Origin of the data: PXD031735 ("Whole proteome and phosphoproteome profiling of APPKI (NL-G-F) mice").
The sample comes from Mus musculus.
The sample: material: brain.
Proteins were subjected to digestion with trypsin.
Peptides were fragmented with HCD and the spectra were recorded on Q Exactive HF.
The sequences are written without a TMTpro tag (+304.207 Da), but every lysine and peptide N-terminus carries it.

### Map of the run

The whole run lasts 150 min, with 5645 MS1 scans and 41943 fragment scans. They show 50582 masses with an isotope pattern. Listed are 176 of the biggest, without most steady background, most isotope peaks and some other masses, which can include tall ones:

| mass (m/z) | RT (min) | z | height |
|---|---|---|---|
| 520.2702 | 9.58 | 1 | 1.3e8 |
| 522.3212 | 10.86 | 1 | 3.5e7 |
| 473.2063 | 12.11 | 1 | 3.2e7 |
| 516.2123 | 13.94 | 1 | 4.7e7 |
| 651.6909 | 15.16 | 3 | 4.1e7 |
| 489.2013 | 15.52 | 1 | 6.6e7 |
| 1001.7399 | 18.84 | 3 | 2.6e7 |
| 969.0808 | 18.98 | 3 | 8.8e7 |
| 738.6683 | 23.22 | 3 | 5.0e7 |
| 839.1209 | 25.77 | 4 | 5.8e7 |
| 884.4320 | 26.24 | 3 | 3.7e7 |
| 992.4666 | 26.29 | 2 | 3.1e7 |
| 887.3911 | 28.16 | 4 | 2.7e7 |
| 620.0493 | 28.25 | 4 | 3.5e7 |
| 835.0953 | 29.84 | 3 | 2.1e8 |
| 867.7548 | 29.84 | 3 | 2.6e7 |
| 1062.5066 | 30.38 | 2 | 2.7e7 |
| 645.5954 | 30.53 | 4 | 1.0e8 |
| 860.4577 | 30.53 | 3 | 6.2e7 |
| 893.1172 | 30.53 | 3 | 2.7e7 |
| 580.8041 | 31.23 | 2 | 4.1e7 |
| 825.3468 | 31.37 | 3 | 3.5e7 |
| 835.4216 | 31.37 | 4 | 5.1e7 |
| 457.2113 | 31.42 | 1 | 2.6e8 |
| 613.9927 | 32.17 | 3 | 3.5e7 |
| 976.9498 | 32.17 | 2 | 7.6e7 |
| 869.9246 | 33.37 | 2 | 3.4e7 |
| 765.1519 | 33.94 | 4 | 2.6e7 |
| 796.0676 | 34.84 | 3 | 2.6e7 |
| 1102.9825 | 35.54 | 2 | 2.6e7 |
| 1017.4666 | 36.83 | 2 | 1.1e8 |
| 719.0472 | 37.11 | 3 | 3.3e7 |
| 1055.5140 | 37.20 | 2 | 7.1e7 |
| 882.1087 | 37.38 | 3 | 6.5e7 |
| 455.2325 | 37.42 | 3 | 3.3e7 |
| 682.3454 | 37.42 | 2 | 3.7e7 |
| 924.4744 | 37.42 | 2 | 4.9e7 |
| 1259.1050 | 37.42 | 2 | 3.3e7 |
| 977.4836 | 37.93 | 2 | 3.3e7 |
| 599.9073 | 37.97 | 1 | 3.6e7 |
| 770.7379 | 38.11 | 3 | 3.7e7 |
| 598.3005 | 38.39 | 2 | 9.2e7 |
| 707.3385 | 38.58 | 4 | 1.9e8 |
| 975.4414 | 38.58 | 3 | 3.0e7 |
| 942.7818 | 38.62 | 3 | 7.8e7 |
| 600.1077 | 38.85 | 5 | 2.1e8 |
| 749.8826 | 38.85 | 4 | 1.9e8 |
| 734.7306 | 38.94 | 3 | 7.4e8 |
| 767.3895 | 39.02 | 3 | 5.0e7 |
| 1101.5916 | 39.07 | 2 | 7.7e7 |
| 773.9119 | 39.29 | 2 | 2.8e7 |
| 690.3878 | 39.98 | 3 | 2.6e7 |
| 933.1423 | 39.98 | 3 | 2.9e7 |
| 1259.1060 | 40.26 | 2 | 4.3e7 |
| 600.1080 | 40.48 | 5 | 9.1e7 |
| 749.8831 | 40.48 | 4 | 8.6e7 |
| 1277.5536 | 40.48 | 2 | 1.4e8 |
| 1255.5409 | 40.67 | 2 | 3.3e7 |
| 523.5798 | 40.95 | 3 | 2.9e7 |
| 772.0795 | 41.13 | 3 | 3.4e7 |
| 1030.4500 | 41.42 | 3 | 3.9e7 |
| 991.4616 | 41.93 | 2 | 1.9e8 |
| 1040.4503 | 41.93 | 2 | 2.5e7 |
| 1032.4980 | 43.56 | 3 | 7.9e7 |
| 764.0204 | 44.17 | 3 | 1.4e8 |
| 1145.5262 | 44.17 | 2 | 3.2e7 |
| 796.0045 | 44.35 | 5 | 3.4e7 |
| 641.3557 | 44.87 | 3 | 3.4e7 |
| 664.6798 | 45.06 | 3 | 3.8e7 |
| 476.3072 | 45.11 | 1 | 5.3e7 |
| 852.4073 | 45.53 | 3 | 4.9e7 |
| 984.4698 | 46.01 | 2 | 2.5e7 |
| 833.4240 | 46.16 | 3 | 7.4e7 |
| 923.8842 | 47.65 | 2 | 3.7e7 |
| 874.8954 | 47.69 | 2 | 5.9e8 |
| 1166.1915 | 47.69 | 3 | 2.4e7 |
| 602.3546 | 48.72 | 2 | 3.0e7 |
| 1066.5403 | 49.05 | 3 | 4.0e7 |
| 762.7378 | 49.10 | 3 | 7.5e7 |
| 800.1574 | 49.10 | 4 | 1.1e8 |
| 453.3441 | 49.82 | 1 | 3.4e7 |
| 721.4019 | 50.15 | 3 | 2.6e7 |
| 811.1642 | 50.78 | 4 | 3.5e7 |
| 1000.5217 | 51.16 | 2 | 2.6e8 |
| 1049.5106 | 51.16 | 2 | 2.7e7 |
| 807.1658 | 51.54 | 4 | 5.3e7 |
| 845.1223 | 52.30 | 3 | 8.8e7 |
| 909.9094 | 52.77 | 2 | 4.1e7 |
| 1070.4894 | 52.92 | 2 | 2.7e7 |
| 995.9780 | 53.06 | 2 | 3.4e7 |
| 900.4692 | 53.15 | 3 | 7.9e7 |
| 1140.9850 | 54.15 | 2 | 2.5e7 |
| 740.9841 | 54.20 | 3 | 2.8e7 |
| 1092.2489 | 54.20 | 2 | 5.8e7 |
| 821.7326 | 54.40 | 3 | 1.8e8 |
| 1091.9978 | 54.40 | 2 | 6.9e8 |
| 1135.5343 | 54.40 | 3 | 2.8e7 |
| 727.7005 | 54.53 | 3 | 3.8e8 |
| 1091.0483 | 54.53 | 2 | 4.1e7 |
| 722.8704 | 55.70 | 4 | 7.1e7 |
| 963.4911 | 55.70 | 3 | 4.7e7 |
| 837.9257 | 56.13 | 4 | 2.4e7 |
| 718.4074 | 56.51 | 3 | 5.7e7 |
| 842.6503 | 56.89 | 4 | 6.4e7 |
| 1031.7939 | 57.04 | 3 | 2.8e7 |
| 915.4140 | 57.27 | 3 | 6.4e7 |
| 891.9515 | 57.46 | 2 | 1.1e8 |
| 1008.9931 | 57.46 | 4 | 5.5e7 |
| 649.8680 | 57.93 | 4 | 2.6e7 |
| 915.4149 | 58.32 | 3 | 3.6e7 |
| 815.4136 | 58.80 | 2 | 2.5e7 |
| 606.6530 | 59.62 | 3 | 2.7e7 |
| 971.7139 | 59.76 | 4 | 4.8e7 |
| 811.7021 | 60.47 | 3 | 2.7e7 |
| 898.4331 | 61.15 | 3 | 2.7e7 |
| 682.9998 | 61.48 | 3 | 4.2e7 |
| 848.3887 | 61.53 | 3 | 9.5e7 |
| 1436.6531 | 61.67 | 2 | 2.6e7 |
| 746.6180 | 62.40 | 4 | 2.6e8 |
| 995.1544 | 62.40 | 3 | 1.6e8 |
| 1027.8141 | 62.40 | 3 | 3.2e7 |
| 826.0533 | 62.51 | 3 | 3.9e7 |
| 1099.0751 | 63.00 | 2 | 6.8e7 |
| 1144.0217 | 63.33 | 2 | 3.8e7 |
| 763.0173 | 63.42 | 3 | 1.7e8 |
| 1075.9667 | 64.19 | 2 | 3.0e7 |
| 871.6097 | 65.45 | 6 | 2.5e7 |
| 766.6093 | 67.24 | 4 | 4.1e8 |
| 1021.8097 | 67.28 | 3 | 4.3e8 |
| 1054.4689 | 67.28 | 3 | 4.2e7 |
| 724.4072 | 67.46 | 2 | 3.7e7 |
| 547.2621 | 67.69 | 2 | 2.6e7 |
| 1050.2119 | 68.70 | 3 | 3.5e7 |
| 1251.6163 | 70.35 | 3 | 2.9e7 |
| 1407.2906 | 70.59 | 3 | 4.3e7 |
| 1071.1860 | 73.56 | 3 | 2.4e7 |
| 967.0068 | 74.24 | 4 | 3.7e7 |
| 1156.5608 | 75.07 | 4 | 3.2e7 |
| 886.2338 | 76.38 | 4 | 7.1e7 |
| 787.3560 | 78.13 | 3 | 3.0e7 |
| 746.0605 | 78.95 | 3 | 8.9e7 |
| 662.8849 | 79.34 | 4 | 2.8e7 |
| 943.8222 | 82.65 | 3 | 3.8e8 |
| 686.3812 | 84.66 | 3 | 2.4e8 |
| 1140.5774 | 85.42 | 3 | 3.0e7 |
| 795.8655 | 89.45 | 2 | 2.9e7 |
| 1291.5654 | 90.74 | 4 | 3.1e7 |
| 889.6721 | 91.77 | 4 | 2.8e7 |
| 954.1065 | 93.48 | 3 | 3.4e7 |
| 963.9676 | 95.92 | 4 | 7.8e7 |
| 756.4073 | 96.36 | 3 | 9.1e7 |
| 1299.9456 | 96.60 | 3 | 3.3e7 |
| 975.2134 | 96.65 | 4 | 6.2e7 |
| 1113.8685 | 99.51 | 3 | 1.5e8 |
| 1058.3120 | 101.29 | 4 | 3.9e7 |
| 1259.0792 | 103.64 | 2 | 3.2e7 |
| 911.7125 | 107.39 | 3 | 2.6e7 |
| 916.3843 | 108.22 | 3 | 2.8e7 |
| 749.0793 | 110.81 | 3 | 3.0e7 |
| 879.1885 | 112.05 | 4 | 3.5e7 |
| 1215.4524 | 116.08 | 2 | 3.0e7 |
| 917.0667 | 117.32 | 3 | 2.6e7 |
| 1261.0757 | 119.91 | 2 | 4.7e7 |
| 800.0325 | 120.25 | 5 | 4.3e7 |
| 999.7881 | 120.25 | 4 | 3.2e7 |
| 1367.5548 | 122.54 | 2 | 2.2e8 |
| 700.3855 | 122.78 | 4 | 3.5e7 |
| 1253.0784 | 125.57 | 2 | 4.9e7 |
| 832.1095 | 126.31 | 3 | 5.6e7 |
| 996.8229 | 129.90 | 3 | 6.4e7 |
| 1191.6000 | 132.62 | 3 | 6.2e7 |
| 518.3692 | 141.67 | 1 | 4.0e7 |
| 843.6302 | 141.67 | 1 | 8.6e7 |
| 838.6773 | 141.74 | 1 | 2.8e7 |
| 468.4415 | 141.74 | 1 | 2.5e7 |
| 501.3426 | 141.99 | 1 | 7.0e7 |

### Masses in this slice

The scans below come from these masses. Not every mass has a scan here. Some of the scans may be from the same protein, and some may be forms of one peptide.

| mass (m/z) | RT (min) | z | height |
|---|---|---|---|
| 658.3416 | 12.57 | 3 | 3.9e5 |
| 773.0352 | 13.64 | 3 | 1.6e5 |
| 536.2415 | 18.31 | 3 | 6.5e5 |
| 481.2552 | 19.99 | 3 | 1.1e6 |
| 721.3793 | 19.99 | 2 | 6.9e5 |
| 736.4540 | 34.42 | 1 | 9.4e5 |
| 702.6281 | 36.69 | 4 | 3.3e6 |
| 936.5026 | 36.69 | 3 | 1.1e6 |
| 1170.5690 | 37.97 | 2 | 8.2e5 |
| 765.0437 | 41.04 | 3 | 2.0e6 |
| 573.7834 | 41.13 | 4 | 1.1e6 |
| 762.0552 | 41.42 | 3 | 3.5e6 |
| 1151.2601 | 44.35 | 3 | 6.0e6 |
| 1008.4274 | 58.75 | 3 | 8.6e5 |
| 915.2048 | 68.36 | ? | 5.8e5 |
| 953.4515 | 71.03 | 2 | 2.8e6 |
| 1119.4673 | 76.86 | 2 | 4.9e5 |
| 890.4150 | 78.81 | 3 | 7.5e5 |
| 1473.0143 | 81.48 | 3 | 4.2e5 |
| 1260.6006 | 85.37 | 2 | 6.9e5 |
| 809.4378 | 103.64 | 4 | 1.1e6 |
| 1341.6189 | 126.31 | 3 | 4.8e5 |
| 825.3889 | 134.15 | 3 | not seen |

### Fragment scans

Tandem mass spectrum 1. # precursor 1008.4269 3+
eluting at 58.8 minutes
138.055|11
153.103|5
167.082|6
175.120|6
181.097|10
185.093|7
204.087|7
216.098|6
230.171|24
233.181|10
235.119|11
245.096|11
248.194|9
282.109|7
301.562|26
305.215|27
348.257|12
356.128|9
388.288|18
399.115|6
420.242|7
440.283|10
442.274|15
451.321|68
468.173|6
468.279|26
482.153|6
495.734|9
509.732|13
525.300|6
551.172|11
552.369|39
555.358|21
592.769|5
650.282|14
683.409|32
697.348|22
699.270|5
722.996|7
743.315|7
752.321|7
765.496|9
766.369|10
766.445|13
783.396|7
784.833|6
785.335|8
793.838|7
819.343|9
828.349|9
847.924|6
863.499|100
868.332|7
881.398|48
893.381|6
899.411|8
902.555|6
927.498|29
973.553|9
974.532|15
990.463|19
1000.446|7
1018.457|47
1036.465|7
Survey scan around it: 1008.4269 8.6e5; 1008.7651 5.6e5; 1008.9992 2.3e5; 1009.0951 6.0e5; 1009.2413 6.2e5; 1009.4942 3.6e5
Ranked matches: {"YGGDS[+79.9663]DHPS[+79.9663]DGETSVQPM[+15.9949]MTK": 0.40, "YGGDS[+79.9663]DHPSDGETS[+79.9663]VQPM[+15.9949]MTK": 0.30, "YGGDS[+79.9663]DHPSDGET[+79.9663]SVQPM[+15.9949]MTK": 0.15, "YGGDSDHPS[+79.9663]DGETS[+79.9663]VQPM[+15.9949]MTK": 0.05}
Too few site-determining ions to place the modification firmly.
Marked peaks (first sequence):
451.321: y1 +K
552.369: y2 +T
683.409: y3 +M
927.498: y5 +PM[+15.9949]
468.279: b1 +Y
525.300: b2 +G
697.348: b4 +GD
766.445: y4-CH4SO
863.499: y5-CH4SO
766.369: b5-H3PO4
881.398: b6-H3PO4
1018.457: b7-H3PO4
509.732: b7-H3PO4 2+
699.270: b10-H3PO4 2+
440.283: a1
305.215: intact tag

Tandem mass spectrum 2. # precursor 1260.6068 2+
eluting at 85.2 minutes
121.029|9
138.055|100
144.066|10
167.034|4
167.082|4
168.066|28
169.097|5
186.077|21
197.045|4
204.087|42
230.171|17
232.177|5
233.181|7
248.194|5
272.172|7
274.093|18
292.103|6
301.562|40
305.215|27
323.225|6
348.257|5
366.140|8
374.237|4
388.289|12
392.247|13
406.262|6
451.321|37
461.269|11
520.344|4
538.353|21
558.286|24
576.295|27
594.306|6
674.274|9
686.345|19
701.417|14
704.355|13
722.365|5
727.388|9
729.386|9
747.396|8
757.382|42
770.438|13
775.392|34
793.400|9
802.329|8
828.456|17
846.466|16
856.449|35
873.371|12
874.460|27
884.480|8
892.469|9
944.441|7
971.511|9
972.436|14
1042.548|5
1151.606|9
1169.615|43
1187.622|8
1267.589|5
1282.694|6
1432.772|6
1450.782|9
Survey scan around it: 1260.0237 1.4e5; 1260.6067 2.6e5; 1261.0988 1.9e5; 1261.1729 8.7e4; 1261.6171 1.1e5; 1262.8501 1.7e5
Ranked matches: {"SS[+79.9663]DQAVPAIPTSNS[+79.9663]YSK": 0.90, "S[+79.9663]SDQAVPAIPTSNS[+79.9663]YSK": 0.05}
Too few site-determining ions to place the modification firmly.
Marked peaks (first sequence):
451.321: y1 +K
538.353: y2 +S
701.417: y3 +Y
1267.589: y8
392.247: b1 +S
674.274: b3 +S[+79.9663]D
802.329: b4 +Q
873.371: b5 +A
972.436: b6 +V
520.344: y2-H2O
770.438: y4-H3PO4
884.480: y5-H3PO4
1169.615: y8-H3PO4
1282.694: y9-H3PO4
1450.782: y11-H3PO4
461.269: b2-H3PO4
576.295: b3-H3PO4
704.355: b4-H3PO4
775.392: b5-H3PO4
874.460: b6-H3PO4
971.511: b7-H3PO4
1042.548: b8-H3PO4
944.441: a6
305.215: intact tag

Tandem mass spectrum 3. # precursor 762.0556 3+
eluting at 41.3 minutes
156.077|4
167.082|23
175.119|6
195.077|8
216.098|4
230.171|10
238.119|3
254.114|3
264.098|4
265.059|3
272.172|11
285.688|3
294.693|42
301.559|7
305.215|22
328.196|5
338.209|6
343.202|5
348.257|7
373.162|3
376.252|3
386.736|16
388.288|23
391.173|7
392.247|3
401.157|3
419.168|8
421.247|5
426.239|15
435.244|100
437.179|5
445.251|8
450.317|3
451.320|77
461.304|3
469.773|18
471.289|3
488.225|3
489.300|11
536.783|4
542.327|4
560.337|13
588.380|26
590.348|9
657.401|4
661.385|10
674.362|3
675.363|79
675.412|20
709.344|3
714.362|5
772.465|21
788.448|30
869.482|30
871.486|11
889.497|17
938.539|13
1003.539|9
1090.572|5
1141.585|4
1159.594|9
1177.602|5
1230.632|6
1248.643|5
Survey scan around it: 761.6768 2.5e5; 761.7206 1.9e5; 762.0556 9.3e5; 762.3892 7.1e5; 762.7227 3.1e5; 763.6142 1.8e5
Ranked matches: {"PSADLTNSSAPS[+79.9663]PSHK": 0.99}
Marked peaks:
451.320: y1 +K
588.380: y2 +H
294.693: y2 2+
675.412: y3 +S
338.209: y3 2+
772.465: y4 +P
386.736: y4 2+
489.300: b2 +PS
560.337: b3 +A
675.363: b4 +D
788.448: b5 +L
889.497: b6 +T
1003.539: b7 +N
1090.572: b8 +S
1177.602: b9 +S
1248.643: b10 +A
657.401: y3-H2O
421.247: y5-H3PO4 2+
938.539: y6-H3PO4
469.773: y6-H3PO4 2+
471.289: b2-H2O
542.327: b3-H2O
871.486: b6-H2O
1159.594: b9-H2O
1230.632: b10-H2O
461.304: a2
216.098: internal TN
265.059: internal PS[+79.9663]
305.215: intact tag

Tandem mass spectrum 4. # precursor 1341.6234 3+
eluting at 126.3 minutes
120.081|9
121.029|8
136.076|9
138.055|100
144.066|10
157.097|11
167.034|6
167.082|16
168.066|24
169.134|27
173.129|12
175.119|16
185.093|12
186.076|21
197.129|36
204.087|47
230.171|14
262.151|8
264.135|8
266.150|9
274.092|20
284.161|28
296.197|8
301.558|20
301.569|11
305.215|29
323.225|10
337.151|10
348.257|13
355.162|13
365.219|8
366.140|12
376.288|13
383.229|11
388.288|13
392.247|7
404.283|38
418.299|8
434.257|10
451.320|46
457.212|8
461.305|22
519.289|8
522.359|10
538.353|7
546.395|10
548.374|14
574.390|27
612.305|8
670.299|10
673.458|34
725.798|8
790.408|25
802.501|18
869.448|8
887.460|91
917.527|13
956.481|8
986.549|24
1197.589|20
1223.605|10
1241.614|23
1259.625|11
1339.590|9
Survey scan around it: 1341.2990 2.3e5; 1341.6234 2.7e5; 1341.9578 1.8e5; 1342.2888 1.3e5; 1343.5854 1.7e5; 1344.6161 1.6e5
Ranked matches: {"VGLVEDS[+79.9663]PSTAGDGDDSPVVSLTVPSTS[+79.9663]PPSSSGLSR isolated at M+2": 0.70, "VGLVEDSPSTAGDGDDS[+79.9663]PVVSLTVPSTS[+79.9663]PPSSSGLSR isolated at M+2": 0.05}
Too few site-determining ions to place the modification firmly.
Marked peaks (first sequence):
175.119: y1 +R
262.151: y2 +S
519.289: y5 +SGL
790.408: y8 +PSS
887.460: y9 +P
1339.590: y13
670.299: y13 2+
404.283: b1 +V
461.305: b2 +G
574.390: b3 +L
673.458: b4 +V
802.501: b5 +E
917.527: b6 +D
869.448: y9-H2O
956.481: y10-H3PO4
1241.614: y13-H3PO4
986.549: b7-H3PO4
376.288: a1
546.395: a3
266.150: internal SPV-H2O
284.161: internal SPV
296.197: internal PVV
383.229: internal SPVV
305.215: intact tag

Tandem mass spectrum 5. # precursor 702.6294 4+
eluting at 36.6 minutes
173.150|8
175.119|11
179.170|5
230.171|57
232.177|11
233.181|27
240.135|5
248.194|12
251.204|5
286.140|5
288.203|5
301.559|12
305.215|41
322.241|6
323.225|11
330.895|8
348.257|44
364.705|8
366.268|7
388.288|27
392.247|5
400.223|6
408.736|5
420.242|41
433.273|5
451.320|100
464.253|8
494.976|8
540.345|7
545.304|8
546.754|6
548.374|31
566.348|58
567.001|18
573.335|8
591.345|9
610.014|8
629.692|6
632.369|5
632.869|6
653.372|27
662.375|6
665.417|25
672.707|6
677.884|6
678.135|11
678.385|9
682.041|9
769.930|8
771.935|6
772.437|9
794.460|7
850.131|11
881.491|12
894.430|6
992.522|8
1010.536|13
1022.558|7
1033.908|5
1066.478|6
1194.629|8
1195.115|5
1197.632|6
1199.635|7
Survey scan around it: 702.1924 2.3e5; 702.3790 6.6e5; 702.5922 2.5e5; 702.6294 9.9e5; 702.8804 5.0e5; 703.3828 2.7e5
Ranked matches: {"DKKES[+79.9663]TDESEVDK isolated at M+1": 0.65, "DKKEST[+79.9663]DESEVDK isolated at M+1": 0.30}
Too few site-determining ions to place the modification firmly.
Marked peaks (first sequence):
451.320: y1 +K
566.348: y2 +D
665.417: y3 +V
794.460: y4 +E
881.491: y5 +S
1010.536: y6 +E
420.242: b1 +D
992.522: y6-H2O
1022.558: b10-H3PO4 2+
392.247: a1
677.884: prec-H3PO4 4+
305.215: intact tag
678.135: prec-H3PO4 4+ iso1
678.385: prec-H3PO4 4+ iso2

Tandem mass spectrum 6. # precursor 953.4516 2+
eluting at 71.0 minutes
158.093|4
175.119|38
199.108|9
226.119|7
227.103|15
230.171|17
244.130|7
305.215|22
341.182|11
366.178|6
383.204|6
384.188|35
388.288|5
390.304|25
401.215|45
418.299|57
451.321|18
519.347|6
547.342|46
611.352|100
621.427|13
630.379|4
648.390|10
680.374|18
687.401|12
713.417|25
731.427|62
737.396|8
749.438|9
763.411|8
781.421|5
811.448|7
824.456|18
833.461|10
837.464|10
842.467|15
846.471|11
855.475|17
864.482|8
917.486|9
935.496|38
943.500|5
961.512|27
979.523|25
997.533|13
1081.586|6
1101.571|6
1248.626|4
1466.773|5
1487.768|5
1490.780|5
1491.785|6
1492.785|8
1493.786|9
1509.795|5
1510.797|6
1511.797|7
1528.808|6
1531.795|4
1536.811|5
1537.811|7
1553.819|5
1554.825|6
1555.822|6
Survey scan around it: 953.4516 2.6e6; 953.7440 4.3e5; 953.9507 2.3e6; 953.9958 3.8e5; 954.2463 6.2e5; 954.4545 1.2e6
Ranked matches: {"LETT[+79.9663]PTTS[+79.9663]PLPER": 0.95}
Marked peaks:
175.119: y1 +R
401.215: y3 +PE
611.352: y5 +PL
418.299: b1 +L
547.342: b2 +E
648.390: b3 +T
158.093: y1-NH3
383.204: y3-H2O
384.188: y3-NH3
680.374: y6-H3PO4
781.421: y7-H3PO4
979.523: y9-H3PO4
630.379: b3-H2O
731.427: b4-H3PO4
390.304: a1
519.347: a2
199.108: internal PT
227.103: internal PE
305.215: intact tag

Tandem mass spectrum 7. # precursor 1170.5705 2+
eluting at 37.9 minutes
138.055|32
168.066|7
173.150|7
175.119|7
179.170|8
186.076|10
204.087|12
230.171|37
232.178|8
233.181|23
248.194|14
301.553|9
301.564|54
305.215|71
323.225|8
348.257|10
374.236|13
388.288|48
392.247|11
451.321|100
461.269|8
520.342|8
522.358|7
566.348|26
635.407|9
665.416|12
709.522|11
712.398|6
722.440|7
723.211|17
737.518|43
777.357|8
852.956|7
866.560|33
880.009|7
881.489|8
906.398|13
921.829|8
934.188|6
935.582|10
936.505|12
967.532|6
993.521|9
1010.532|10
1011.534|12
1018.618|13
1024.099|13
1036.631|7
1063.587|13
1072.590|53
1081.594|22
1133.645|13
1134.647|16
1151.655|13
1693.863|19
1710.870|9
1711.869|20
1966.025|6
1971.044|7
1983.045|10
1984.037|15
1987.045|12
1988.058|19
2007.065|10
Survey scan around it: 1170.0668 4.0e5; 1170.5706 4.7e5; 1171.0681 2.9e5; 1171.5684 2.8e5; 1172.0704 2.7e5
Ranked matches: {"KES[+79.9663]T[+79.9663]DESEVDK isolated at M+1": 0.75, "KES[+79.9663]TDES[+79.9663]EVDK isolated at M+1": 0.15, "KEST[+79.9663]DES[+79.9663]EVDK isolated at M+1": 0.10}
Too few site-determining ions to place the modification firmly.
Marked peaks (first sequence):
451.321: y1 +K
566.348: y2 +D
665.416: y3 +V
881.489: y5 +SE
1010.532: y6 +E
737.518: b1 +K
866.560: b2 +E
935.582: b3-H3PO4
709.522: a1
305.215: intact tag
1011.534: y6 iso1

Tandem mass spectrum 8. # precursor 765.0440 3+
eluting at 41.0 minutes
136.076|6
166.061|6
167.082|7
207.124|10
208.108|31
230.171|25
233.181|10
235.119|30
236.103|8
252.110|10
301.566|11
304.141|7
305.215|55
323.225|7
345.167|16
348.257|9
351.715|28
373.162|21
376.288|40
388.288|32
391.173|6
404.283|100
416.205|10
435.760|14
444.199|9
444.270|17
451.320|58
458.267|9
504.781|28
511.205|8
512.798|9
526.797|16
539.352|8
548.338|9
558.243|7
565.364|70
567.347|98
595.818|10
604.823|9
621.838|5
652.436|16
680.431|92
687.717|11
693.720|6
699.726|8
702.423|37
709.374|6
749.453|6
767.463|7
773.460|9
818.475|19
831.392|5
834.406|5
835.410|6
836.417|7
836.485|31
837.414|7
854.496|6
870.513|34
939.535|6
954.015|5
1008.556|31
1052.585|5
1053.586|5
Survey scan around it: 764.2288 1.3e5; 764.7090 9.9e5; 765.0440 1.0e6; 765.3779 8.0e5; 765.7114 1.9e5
Ranked matches: {"VYISSPHS[+79.9663]S[+79.9663]PAHNK isolated at M+1": 0.85, "VYISS[+79.9663]PHSS[+79.9663]PAHNK isolated at M+1": 0.10}
Too few site-determining ions to place the modification firmly.
Marked peaks (first sequence):
451.320: y1 +K
565.364: y2 +N
702.423: y3 +H
351.715: y3 2+
773.460: y4 +A
870.513: y5 +P
435.760: y5 2+
404.283: b1 +V
567.347: b2 +Y
680.431: b3 +I
767.463: b4 +S
854.496: b5 +S
548.338: y2-NH3
939.535: y6-H3PO4
749.453: b4-H2O
836.485: b5-H2O
376.288: a1
539.352: a2
652.436: a3
207.124: internal PH-CO
235.119: internal PH
252.110: internal HN
136.076: imm(Y)
305.215: intact tag

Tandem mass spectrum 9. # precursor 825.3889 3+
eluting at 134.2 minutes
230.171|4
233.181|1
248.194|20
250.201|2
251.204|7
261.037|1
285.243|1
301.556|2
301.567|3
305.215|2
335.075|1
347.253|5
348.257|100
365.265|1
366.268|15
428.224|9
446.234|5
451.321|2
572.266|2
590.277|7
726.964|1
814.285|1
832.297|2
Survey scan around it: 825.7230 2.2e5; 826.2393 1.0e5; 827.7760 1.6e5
Ranked matches: {"T[+79.9663]NGTRPQM[+15.9949]T[+79.9663]PEQMAK": 0.20, "TNGT[+79.9663]RPQM[+15.9949]T[+79.9663]PEQMAK": 0.20, "TNGT[+79.9663]RPQMT[+79.9663]PEQM[+15.9949]AK": 0.15}
Too few site-determining ions to place the modification firmly.
Marked peaks (first sequence):
451.321: y1 +K
572.266: a2
305.215: intact tag

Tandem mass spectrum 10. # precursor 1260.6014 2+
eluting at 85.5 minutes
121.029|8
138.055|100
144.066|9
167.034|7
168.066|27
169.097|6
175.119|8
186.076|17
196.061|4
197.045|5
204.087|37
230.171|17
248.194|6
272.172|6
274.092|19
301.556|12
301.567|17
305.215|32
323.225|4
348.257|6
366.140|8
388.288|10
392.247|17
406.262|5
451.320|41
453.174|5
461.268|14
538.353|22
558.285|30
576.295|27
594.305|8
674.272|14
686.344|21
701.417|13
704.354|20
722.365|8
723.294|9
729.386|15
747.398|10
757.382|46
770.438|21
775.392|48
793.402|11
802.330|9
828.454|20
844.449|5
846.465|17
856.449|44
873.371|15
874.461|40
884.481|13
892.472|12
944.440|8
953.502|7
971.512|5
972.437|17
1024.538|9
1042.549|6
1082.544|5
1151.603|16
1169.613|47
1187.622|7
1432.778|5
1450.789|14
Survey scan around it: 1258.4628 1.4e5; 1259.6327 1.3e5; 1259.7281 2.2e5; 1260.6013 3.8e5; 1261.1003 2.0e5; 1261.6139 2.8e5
The same precursor as scan 2 and at about the same time. Shared peaks include scan 2's b1, b3, b4, b5, b6, y1, y2 and y3.
Ranked matches: {"SS[+79.9663]DQAVPAIPTSNS[+79.9663]YSK": 0.95}
Marked peaks:
451.320: y1 +K
538.353: y2 +S
701.417: y3 +Y
392.247: b1 +S
674.272: b3 +S[+79.9663]D
802.330: b4 +Q
873.371: b5 +A
972.437: b6 +V
770.438: y4-H3PO4
884.481: y5-H3PO4
1169.613: y8-H3PO4
1450.789: y11-H3PO4
461.268: b2-H3PO4
576.295: b3-H3PO4
704.354: b4-H3PO4
775.392: b5-H3PO4
874.461: b6-H3PO4
971.512: b7-H3PO4
1042.549: b8-H3PO4
944.440: a6
305.215: intact tag

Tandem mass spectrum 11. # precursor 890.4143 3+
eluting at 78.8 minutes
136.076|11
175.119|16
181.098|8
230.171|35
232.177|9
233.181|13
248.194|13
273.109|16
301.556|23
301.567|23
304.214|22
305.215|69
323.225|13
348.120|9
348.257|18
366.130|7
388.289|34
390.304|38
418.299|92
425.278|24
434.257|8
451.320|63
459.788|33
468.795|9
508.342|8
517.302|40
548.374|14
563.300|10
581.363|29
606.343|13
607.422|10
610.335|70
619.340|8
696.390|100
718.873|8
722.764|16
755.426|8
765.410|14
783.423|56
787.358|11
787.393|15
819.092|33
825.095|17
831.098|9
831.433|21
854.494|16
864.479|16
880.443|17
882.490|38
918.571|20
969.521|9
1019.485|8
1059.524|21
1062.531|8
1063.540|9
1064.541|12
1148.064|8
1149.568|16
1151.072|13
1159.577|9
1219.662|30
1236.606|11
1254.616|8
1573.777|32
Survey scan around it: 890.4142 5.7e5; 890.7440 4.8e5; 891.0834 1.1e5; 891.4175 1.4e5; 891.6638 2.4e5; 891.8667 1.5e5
Ranked matches: {"LYDSVSS[+79.9663]TDGEDS[+79.9663]LERK": 0.65, "LYDSVSST[+79.9663]DGEDS[+79.9663]LERK": 0.30}
Too few site-determining ions to place the modification firmly.
Marked peaks (first sequence):
451.320: y1 +K
607.422: y2 +R
304.214: y2 2+
425.278: y4 2+ +LE
418.299: b1 +L
581.363: b2 +Y
696.390: b3 +D
783.423: b4 +S
882.490: b5 +V
969.521: b6 +S
918.571: y5-H3PO4
459.788: y5-H3PO4 2+
517.302: y6-H3PO4 2+
1219.662: y8-H3PO4
610.335: y8-H3PO4 2+
765.410: b4-H2O
864.479: b5-H2O
1254.616: b9-H3PO4
390.304: a1
755.426: a4
854.494: a5
348.120: internal YDS-H2O
366.130: internal YDS
136.076: imm(Y)
305.215: intact tag

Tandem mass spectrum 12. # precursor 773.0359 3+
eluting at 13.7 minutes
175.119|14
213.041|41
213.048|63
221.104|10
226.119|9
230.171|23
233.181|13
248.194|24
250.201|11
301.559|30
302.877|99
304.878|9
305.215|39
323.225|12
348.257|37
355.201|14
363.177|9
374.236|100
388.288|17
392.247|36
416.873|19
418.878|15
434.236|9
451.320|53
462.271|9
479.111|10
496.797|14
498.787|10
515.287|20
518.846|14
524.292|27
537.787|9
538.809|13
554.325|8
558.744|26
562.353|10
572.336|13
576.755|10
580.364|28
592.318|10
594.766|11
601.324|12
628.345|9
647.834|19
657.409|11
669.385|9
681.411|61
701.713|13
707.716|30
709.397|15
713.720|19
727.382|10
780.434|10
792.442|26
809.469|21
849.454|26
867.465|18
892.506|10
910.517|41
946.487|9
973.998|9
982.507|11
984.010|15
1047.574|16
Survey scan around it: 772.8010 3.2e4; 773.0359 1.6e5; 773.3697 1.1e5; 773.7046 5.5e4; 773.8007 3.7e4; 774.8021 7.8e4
Ranked matches: {"SPT[+79.9663]HAS[+79.9663]PQHTQTEK": 0.75, "S[+79.9663]PTHAS[+79.9663]PQHTQTEK": 0.15, "SPT[+79.9663]HASPQHT[+79.9663]QTEK": 0.05}
Too few site-determining ions to place the modification firmly.
Marked peaks (first sequence):
451.320: y1 +K
580.364: y2 +E
681.411: y3 +T
809.469: y4 +Q
910.517: y5 +T
1047.574: y6 +H
524.292: y6 2+
392.247: b1 +S
562.353: y2-H2O
792.442: y4-NH3
892.506: y5-H2O
515.287: y6-H2O 2+
572.336: b3-H3PO4
709.397: b4-H3PO4
355.201: b4-H3PO4 2+
780.434: b5-H3PO4
363.177: internal PQH
305.215: intact tag

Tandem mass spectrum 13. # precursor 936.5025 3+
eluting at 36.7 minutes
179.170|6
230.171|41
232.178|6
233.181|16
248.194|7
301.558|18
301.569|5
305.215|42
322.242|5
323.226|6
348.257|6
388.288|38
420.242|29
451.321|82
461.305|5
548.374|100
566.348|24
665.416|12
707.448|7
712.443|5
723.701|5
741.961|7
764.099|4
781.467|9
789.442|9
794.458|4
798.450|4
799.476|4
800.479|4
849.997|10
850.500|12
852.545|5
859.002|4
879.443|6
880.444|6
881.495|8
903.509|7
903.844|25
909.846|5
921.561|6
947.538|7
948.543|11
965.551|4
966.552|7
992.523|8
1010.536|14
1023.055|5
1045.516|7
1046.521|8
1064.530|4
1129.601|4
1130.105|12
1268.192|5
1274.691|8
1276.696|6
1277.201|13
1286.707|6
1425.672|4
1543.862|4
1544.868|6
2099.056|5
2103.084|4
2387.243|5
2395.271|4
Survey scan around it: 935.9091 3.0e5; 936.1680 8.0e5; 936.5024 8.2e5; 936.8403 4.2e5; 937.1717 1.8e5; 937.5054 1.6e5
Ranked matches: {"DKKES[+79.9663]TDESEVDK isolated at M+1": 0.95}
Marked peaks:
451.321: y1 +K
566.348: y2 +D
665.416: y3 +V
794.458: y4 +E
881.495: y5 +S
1010.536: y6 +E
2387.243: y12
420.242: b1 +D
852.545: b2 +K
707.448: b4 2+ +KE
992.523: y6-H2O
741.961: b5-H3PO4 2+
849.997: b7-H3PO4 2+
1129.601: b12-H3PO4 2+
903.509: prec-H3PO4 3+
305.215: intact tag
850.500: b7-H3PO4 2+ iso1
903.844: prec-H3PO4 3+ iso1
1130.105: b12-H3PO4 2+ iso1

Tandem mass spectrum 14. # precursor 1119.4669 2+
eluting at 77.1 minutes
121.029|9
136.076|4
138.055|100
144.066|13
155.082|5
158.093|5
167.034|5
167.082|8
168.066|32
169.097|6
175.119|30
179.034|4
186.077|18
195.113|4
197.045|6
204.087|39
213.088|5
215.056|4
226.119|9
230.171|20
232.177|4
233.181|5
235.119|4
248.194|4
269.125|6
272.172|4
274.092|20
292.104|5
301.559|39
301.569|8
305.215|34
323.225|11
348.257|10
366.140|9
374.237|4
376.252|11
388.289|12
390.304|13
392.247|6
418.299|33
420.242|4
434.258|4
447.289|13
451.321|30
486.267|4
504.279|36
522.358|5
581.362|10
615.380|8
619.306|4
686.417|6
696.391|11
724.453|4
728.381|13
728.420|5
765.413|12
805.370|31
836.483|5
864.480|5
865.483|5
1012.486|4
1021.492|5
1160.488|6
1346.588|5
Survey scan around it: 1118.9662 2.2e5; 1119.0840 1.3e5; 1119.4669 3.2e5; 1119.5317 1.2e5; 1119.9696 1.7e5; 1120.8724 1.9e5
Ranked matches: {"LYDS[+79.9663]VSS[+79.9663]TDGEDSLER isolated at M+1": 0.40, "LYDS[+79.9663]VS[+79.9663]STDGEDSLER isolated at M+1": 0.30, "LYDS[+79.9663]VSST[+79.9663]DGEDSLER isolated at M+1": 0.20}
Too few site-determining ions to place the modification firmly.
Marked peaks (first sequence):
175.119: y1 +R
504.279: y4 +SLE
619.306: y5 +D
805.370: y7 +GE
418.299: b1 +L
581.362: b2 +Y
696.391: b3 +D
158.093: y1-NH3
486.267: y4-H2O
765.413: b4-H3PO4
864.480: b5-H3PO4
390.304: a1
136.076: imm(Y)
305.215: intact tag
865.483: b5-H3PO4 iso1

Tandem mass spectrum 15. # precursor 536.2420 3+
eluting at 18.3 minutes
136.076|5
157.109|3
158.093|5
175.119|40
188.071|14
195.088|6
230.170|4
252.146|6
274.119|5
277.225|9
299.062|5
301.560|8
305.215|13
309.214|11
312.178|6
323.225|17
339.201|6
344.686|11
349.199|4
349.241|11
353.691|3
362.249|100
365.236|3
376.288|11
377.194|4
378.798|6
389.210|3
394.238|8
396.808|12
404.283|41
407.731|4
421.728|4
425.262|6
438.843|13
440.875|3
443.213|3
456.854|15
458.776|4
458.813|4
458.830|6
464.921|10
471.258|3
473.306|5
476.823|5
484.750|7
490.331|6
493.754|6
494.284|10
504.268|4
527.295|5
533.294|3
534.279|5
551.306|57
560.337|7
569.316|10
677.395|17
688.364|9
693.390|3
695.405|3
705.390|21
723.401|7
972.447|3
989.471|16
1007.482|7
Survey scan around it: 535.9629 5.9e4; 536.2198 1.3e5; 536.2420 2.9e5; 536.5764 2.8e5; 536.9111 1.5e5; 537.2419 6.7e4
Ranked matches: {"VSS[+79.9663]YHGS[+79.9663]LHR": 0.50, "VS[+79.9663]SYHGS[+79.9663]LHR": 0.50}
Too few site-determining ions to place the modification firmly.
Marked peaks (first sequence):
175.119: y1 +R
312.178: y2 +H
425.262: y3 +L
404.283: b1 +V
157.109: y1-H2O
158.093: y1-NH3
494.284: y4-H3PO4
551.306: y5-H3PO4
688.364: y6-H3PO4
344.686: y6-H3PO4 2+
473.306: b2-H2O
560.337: b3-H3PO4
723.401: b4-H3PO4
376.288: a1
136.076: imm(Y)
305.215: intact tag

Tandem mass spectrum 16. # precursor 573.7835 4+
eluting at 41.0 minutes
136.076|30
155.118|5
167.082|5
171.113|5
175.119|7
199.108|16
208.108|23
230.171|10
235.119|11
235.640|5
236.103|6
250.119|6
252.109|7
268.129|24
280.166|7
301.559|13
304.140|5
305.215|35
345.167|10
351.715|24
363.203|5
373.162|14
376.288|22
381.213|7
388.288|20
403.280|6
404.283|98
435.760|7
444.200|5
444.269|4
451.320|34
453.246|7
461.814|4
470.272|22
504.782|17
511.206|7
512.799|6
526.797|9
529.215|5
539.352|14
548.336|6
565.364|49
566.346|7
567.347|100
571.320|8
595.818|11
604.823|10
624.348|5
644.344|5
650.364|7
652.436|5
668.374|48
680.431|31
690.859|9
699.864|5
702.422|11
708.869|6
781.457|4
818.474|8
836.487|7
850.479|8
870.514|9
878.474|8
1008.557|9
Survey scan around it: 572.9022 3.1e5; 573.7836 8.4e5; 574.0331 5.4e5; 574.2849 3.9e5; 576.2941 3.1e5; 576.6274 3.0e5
Ranked matches: {"VYISS[+79.9663]PHSS[+79.9663]PAHNK": 0.60, "VYISSPHS[+79.9663]S[+79.9663]PAHNK": 0.20, "VYIS[+79.9663]SPHSS[+79.9663]PAHNK": 0.10}
Too few site-determining ions to place the modification firmly.
Marked peaks (first sequence):
451.320: y1 +K
565.364: y2 +N
702.422: y3 +H
351.715: y3 2+
870.514: y5 +PA
435.760: y5 2+
404.283: b1 +V
567.347: b2 +Y
680.431: b3 +I
548.336: y2-NH3
470.272: y6-H3PO4 2+
836.487: b5-H3PO4
376.288: a1
539.352: a2
652.436: a3
235.119: internal PH
252.109: internal HN
136.076: imm(Y)
305.215: intact tag

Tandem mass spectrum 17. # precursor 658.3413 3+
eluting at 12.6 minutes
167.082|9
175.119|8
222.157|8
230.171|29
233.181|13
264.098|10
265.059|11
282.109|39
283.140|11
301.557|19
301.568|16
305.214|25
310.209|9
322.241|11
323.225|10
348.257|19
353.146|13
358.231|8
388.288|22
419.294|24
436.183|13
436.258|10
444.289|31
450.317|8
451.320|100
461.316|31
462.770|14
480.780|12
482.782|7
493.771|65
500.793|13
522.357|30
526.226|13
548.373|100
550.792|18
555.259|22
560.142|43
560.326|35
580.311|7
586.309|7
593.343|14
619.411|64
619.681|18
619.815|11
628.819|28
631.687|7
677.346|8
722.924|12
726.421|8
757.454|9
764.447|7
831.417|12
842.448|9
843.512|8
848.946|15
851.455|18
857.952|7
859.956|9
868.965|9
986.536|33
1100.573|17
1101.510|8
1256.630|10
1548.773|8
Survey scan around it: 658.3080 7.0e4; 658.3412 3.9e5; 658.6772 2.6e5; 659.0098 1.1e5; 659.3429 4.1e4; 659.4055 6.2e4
Ranked matches: {"RPGQQDNSS[+79.9663]PAK": 0.90, "RPGQQDNS[+79.9663]SPAK": 0.10}
Too few site-determining ions to place the modification firmly.
Marked peaks (first sequence):
451.320: y1 +K
522.357: y2 +A
619.411: y3 +P
310.209: y3 2+
461.316: b1 +R
436.258: b5 2+
986.536: b6 +D
493.771: b6 2+
1100.573: b7 +N
550.792: b7 2+
726.421: b4-NH3
1256.630: b9-H3PO4
628.819: b9-H3PO4 2+
677.346: b10-H3PO4 2+
283.140: internal PGQ
526.226: internal PGQQD
305.214: intact tag

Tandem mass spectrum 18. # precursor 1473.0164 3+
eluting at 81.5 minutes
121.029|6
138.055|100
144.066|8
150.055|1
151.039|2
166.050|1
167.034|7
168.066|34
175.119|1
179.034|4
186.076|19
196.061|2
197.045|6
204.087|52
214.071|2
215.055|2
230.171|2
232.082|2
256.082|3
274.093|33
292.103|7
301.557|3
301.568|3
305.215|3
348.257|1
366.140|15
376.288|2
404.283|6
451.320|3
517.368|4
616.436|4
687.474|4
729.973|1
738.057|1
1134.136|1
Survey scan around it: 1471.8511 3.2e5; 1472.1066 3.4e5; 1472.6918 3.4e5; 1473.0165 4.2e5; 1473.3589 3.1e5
Ranked matches: no reliable match

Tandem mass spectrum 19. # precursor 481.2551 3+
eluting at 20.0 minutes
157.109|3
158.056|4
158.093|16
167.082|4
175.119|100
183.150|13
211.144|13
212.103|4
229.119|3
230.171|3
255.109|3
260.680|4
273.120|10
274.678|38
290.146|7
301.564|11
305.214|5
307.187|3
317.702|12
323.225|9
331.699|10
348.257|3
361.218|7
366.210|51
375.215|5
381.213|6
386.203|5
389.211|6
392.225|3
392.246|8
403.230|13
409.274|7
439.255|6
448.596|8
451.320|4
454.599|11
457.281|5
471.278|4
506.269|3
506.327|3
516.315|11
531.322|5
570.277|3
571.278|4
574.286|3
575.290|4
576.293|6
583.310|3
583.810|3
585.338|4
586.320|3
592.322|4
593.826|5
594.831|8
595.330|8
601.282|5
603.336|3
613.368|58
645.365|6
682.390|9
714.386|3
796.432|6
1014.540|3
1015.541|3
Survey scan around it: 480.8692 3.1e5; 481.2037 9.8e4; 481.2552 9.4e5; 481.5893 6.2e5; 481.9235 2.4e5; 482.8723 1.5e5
Ranked matches: {"SRNS[+79.9663]PLLDR": 0.99}
Marked peaks:
175.119: y1 +R
290.146: y2 +D
403.230: y3 +L
516.315: y4 +L
613.368: y5 +P
307.187: y5 2+
392.246: b1 +S
274.678: b2 2+ +R
331.699: b3 2+ +N
157.109: y1-H2O
158.093: y1-NH3
273.120: y2-NH3
386.203: y3-NH3
682.390: y6-H3PO4
796.432: y7-H3PO4
531.322: b2-NH3
645.365: b3-NH3
366.210: b4-H3PO4 2+
471.278: b6-H3PO4 2+
585.338: b8-H3PO4 2+
448.596: prec-H3PO4 3+
183.150: internal PL-CO
211.144: internal PL
229.119: internal LD
439.255: internal PLLD
305.214: intact tag

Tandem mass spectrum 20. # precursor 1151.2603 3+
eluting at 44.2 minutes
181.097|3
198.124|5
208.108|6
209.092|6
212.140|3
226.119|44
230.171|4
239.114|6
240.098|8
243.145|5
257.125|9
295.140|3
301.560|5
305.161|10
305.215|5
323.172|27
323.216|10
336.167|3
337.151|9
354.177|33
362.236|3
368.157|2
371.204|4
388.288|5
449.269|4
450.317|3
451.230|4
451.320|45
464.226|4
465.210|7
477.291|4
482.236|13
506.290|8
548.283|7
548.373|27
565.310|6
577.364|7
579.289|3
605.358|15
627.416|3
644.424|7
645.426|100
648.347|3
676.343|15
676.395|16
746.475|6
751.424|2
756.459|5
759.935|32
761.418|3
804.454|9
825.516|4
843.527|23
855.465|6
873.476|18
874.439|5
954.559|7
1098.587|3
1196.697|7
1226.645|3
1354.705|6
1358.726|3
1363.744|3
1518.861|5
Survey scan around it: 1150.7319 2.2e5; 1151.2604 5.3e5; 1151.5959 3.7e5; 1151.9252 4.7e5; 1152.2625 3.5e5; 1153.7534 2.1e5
Ranked matches: {"GSGVAQS[+79.9663]PQQQPQQQPPQPQQPTPPK": 0.99}
Marked peaks:
451.320: y1 +K
548.373: y2 +P
645.426: y3 +P
323.216: y3 2+
746.475: y4 +T
843.527: y5 +P
1196.697: y8 +PQQ
1518.861: y11 +PPQ
759.935: y11 2+
362.236: b1 +G
449.269: b2 +S
506.290: b3 +G
605.358: b4 +V
676.395: b5 +A
804.454: b6 +Q
627.416: y3-H2O
825.516: y5-H2O
954.559: y6-NH3
477.291: y6-H2O 2+
751.424: y11-NH3 2+
873.476: b7-H3PO4
1098.587: b9-H3PO4
1226.645: b10-H3PO4
1354.705: b11-H3PO4
577.364: a4
198.124: internal PQ-CO
226.119: internal PQ
257.125: internal QQ
323.172: internal QPP
354.177: internal PQQ
451.230: internal QQPP
482.236: internal PQQQ
548.283: internal PPQPQ
579.289: internal PQQQP
676.343: internal PQQQPP
305.215: intact tag

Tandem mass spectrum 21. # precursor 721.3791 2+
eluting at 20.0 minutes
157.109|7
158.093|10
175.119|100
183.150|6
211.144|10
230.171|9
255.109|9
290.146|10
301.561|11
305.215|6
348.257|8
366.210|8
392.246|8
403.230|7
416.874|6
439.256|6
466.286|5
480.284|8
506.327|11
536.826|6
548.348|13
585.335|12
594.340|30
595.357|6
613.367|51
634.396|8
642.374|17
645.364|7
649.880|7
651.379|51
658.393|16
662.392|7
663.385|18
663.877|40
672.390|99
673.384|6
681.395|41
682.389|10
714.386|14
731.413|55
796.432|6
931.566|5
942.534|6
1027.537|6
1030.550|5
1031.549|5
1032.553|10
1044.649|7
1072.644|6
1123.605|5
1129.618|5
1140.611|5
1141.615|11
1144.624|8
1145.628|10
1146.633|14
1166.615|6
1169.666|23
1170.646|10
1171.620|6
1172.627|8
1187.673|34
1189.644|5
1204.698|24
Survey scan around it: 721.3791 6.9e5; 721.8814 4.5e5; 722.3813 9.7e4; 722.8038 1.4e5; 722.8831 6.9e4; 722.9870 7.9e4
Same neutral mass as scan 19, in a different charge state and at about the same time. The peaks in common include scan 19's b1, y1, y2, y3 and y5.
Ranked matches: {"SRNS[+79.9663]PLLDR": 0.99}
Marked peaks:
175.119: y1 +R
290.146: y2 +D
403.230: y3 +L
613.367: y5 +PL
392.246: b1 +S
548.348: b2 +R
662.392: b3 +N
157.109: y1-H2O
158.093: y1-NH3
595.357: y5-H2O
682.389: y6-H3PO4
796.432: y7-H3PO4
645.364: b3-NH3
731.413: b4-H3PO4
366.210: b4-H3PO4 2+
1169.666: b8-H3PO4
585.335: b8-H3PO4 2+
634.396: a3
672.390: prec-H3PO4 2+
183.150: internal PL-CO
211.144: internal PL
439.256: internal PLLD
305.215: intact tag

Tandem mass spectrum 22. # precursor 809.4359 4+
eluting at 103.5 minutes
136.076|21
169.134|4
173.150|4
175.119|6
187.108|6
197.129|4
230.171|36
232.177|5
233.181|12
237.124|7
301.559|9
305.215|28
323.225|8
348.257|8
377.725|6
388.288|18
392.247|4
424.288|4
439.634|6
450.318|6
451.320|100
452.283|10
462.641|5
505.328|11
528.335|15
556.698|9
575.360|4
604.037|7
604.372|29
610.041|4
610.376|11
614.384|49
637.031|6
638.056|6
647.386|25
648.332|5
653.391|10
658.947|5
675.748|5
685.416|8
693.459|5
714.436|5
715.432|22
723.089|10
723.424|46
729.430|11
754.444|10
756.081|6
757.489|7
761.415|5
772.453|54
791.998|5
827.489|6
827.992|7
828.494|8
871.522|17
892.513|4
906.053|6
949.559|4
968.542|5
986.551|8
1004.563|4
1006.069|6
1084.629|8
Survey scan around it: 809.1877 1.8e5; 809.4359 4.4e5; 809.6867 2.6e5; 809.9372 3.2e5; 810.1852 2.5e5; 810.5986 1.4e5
Ranked matches: {"FKKS[+79.9663]QS[+79.9663]IDEIDVGTYK": 0.99}
Marked peaks:
451.320: y1 +K
614.384: y2 +Y
715.432: y3 +T
772.453: y4 +G
871.522: y5 +V
986.551: y6 +D
452.283: b1 +F
658.947: b3 2+ +KK
439.634: b3 3+
754.444: y4-H2O
377.725: y4-H2O 2+
968.542: y6-H2O
693.459: b4-H3PO4 2+
757.489: b5-H3PO4 2+
424.288: a1
136.076: imm(Y)
305.215: intact tag

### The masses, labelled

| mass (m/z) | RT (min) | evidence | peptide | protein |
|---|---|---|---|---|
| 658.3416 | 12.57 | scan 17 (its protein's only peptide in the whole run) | RPGQQDNSS[+79.9663]PAK (site uncertain) | Wnk2 (rests on one peptide) |
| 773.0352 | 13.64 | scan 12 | SPT[+79.9663]HAS[+79.9663]PQHTQTEK (site uncertain) | Bltp3b |
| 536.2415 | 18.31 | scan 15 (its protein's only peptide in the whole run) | VSS[+79.9663]YHGS[+79.9663]LHR (site uncertain) | Fzd3 (rests on one peptide) |
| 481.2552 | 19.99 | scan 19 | SRNS[+79.9663]PLLDR | Mark2 |
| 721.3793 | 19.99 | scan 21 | SRNS[+79.9663]PLLDR | Mark2 |
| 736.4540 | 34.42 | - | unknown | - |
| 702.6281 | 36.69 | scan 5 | DKKES[+79.9663]TDESEVDK isolated at M+1 (site uncertain) | Lrrc7 |
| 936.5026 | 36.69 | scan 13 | DKKES[+79.9663]TDESEVDK isolated at M+1 | Lrrc7 |
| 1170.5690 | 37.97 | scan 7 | KES[+79.9663]T[+79.9663]DESEVDK isolated at M+1 (site uncertain) | Lrrc7 |
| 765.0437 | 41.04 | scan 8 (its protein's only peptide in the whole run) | VYISSPHS[+79.9663]S[+79.9663]PAHNK isolated at M+1 (site uncertain) | Wdr11 (rests on one peptide) |
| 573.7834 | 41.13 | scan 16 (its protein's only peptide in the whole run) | VYISS[+79.9663]PHSS[+79.9663]PAHNK (site uncertain) | Wdr11 (rests on one peptide) |
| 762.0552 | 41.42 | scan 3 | PSADLTNSSAPS[+79.9663]PSHK | Mark2 |
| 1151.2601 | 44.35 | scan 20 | GSGVAQS[+79.9663]PQQQPQQQPPQPQQPTPPK | Pacs1 |
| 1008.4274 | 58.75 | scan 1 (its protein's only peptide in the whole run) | YGGDS[+79.9663]DHPS[+79.9663]DGETSVQPM[+15.9949]MTK (site uncertain) | Dgcr8 (rests on one peptide) |
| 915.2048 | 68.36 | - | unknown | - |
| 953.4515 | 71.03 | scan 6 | LETT[+79.9663]PTTS[+79.9663]PLPER | Lrrc7 |
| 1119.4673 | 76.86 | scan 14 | LYDS[+79.9663]VSS[+79.9663]TDGEDSLER isolated at M+1 (site uncertain) | Ppp1r9a |
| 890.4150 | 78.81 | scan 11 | LYDSVSS[+79.9663]TDGEDS[+79.9663]LERK (site uncertain) | Ppp1r9a |
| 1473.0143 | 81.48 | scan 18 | unknown | - |
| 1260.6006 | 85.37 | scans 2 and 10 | SS[+79.9663]DQAVPAIPTSNS[+79.9663]YSK | Mark2 |
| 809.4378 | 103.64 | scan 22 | FKKS[+79.9663]QS[+79.9663]IDEIDVGTYK | Lrrc7 |
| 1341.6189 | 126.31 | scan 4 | VGLVEDS[+79.9663]PSTAGDGDDSPVVSLTVPSTS[+79.9663]PPSSSGLSR isolated at M+2 (uncertain) | Pacs1, if the peptide is right |
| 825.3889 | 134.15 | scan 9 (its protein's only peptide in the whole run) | T[+79.9663]NGTRPQM[+15.9949]T[+79.9663]PEQMAK (only a guess) | Myo6, if the peptide is right (rests on one peptide) |

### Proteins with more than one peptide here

- Scans 2, 3, 10, 19 and 21: 3 peptides of Serine/threonine-protein kinase MARK2 (Mark2, Q05512). These scans cover residues 379-394, 408-424 and 480-488 of its 776 residues.
- Scans 5, 6, 7, 13 and 22: 4 peptides of Leucine-rich repeat-containing protein 7 (Lrrc7, Q80TE7). These scans cover residues 662-674, 862-874 and 944-959 of its 1490 residues.
- Scans 11 and 14: 2 peptides of Neurabin-1 (Ppp1r9a, H3BJD6). These scans cover residues 904-920 of its 1292 residues.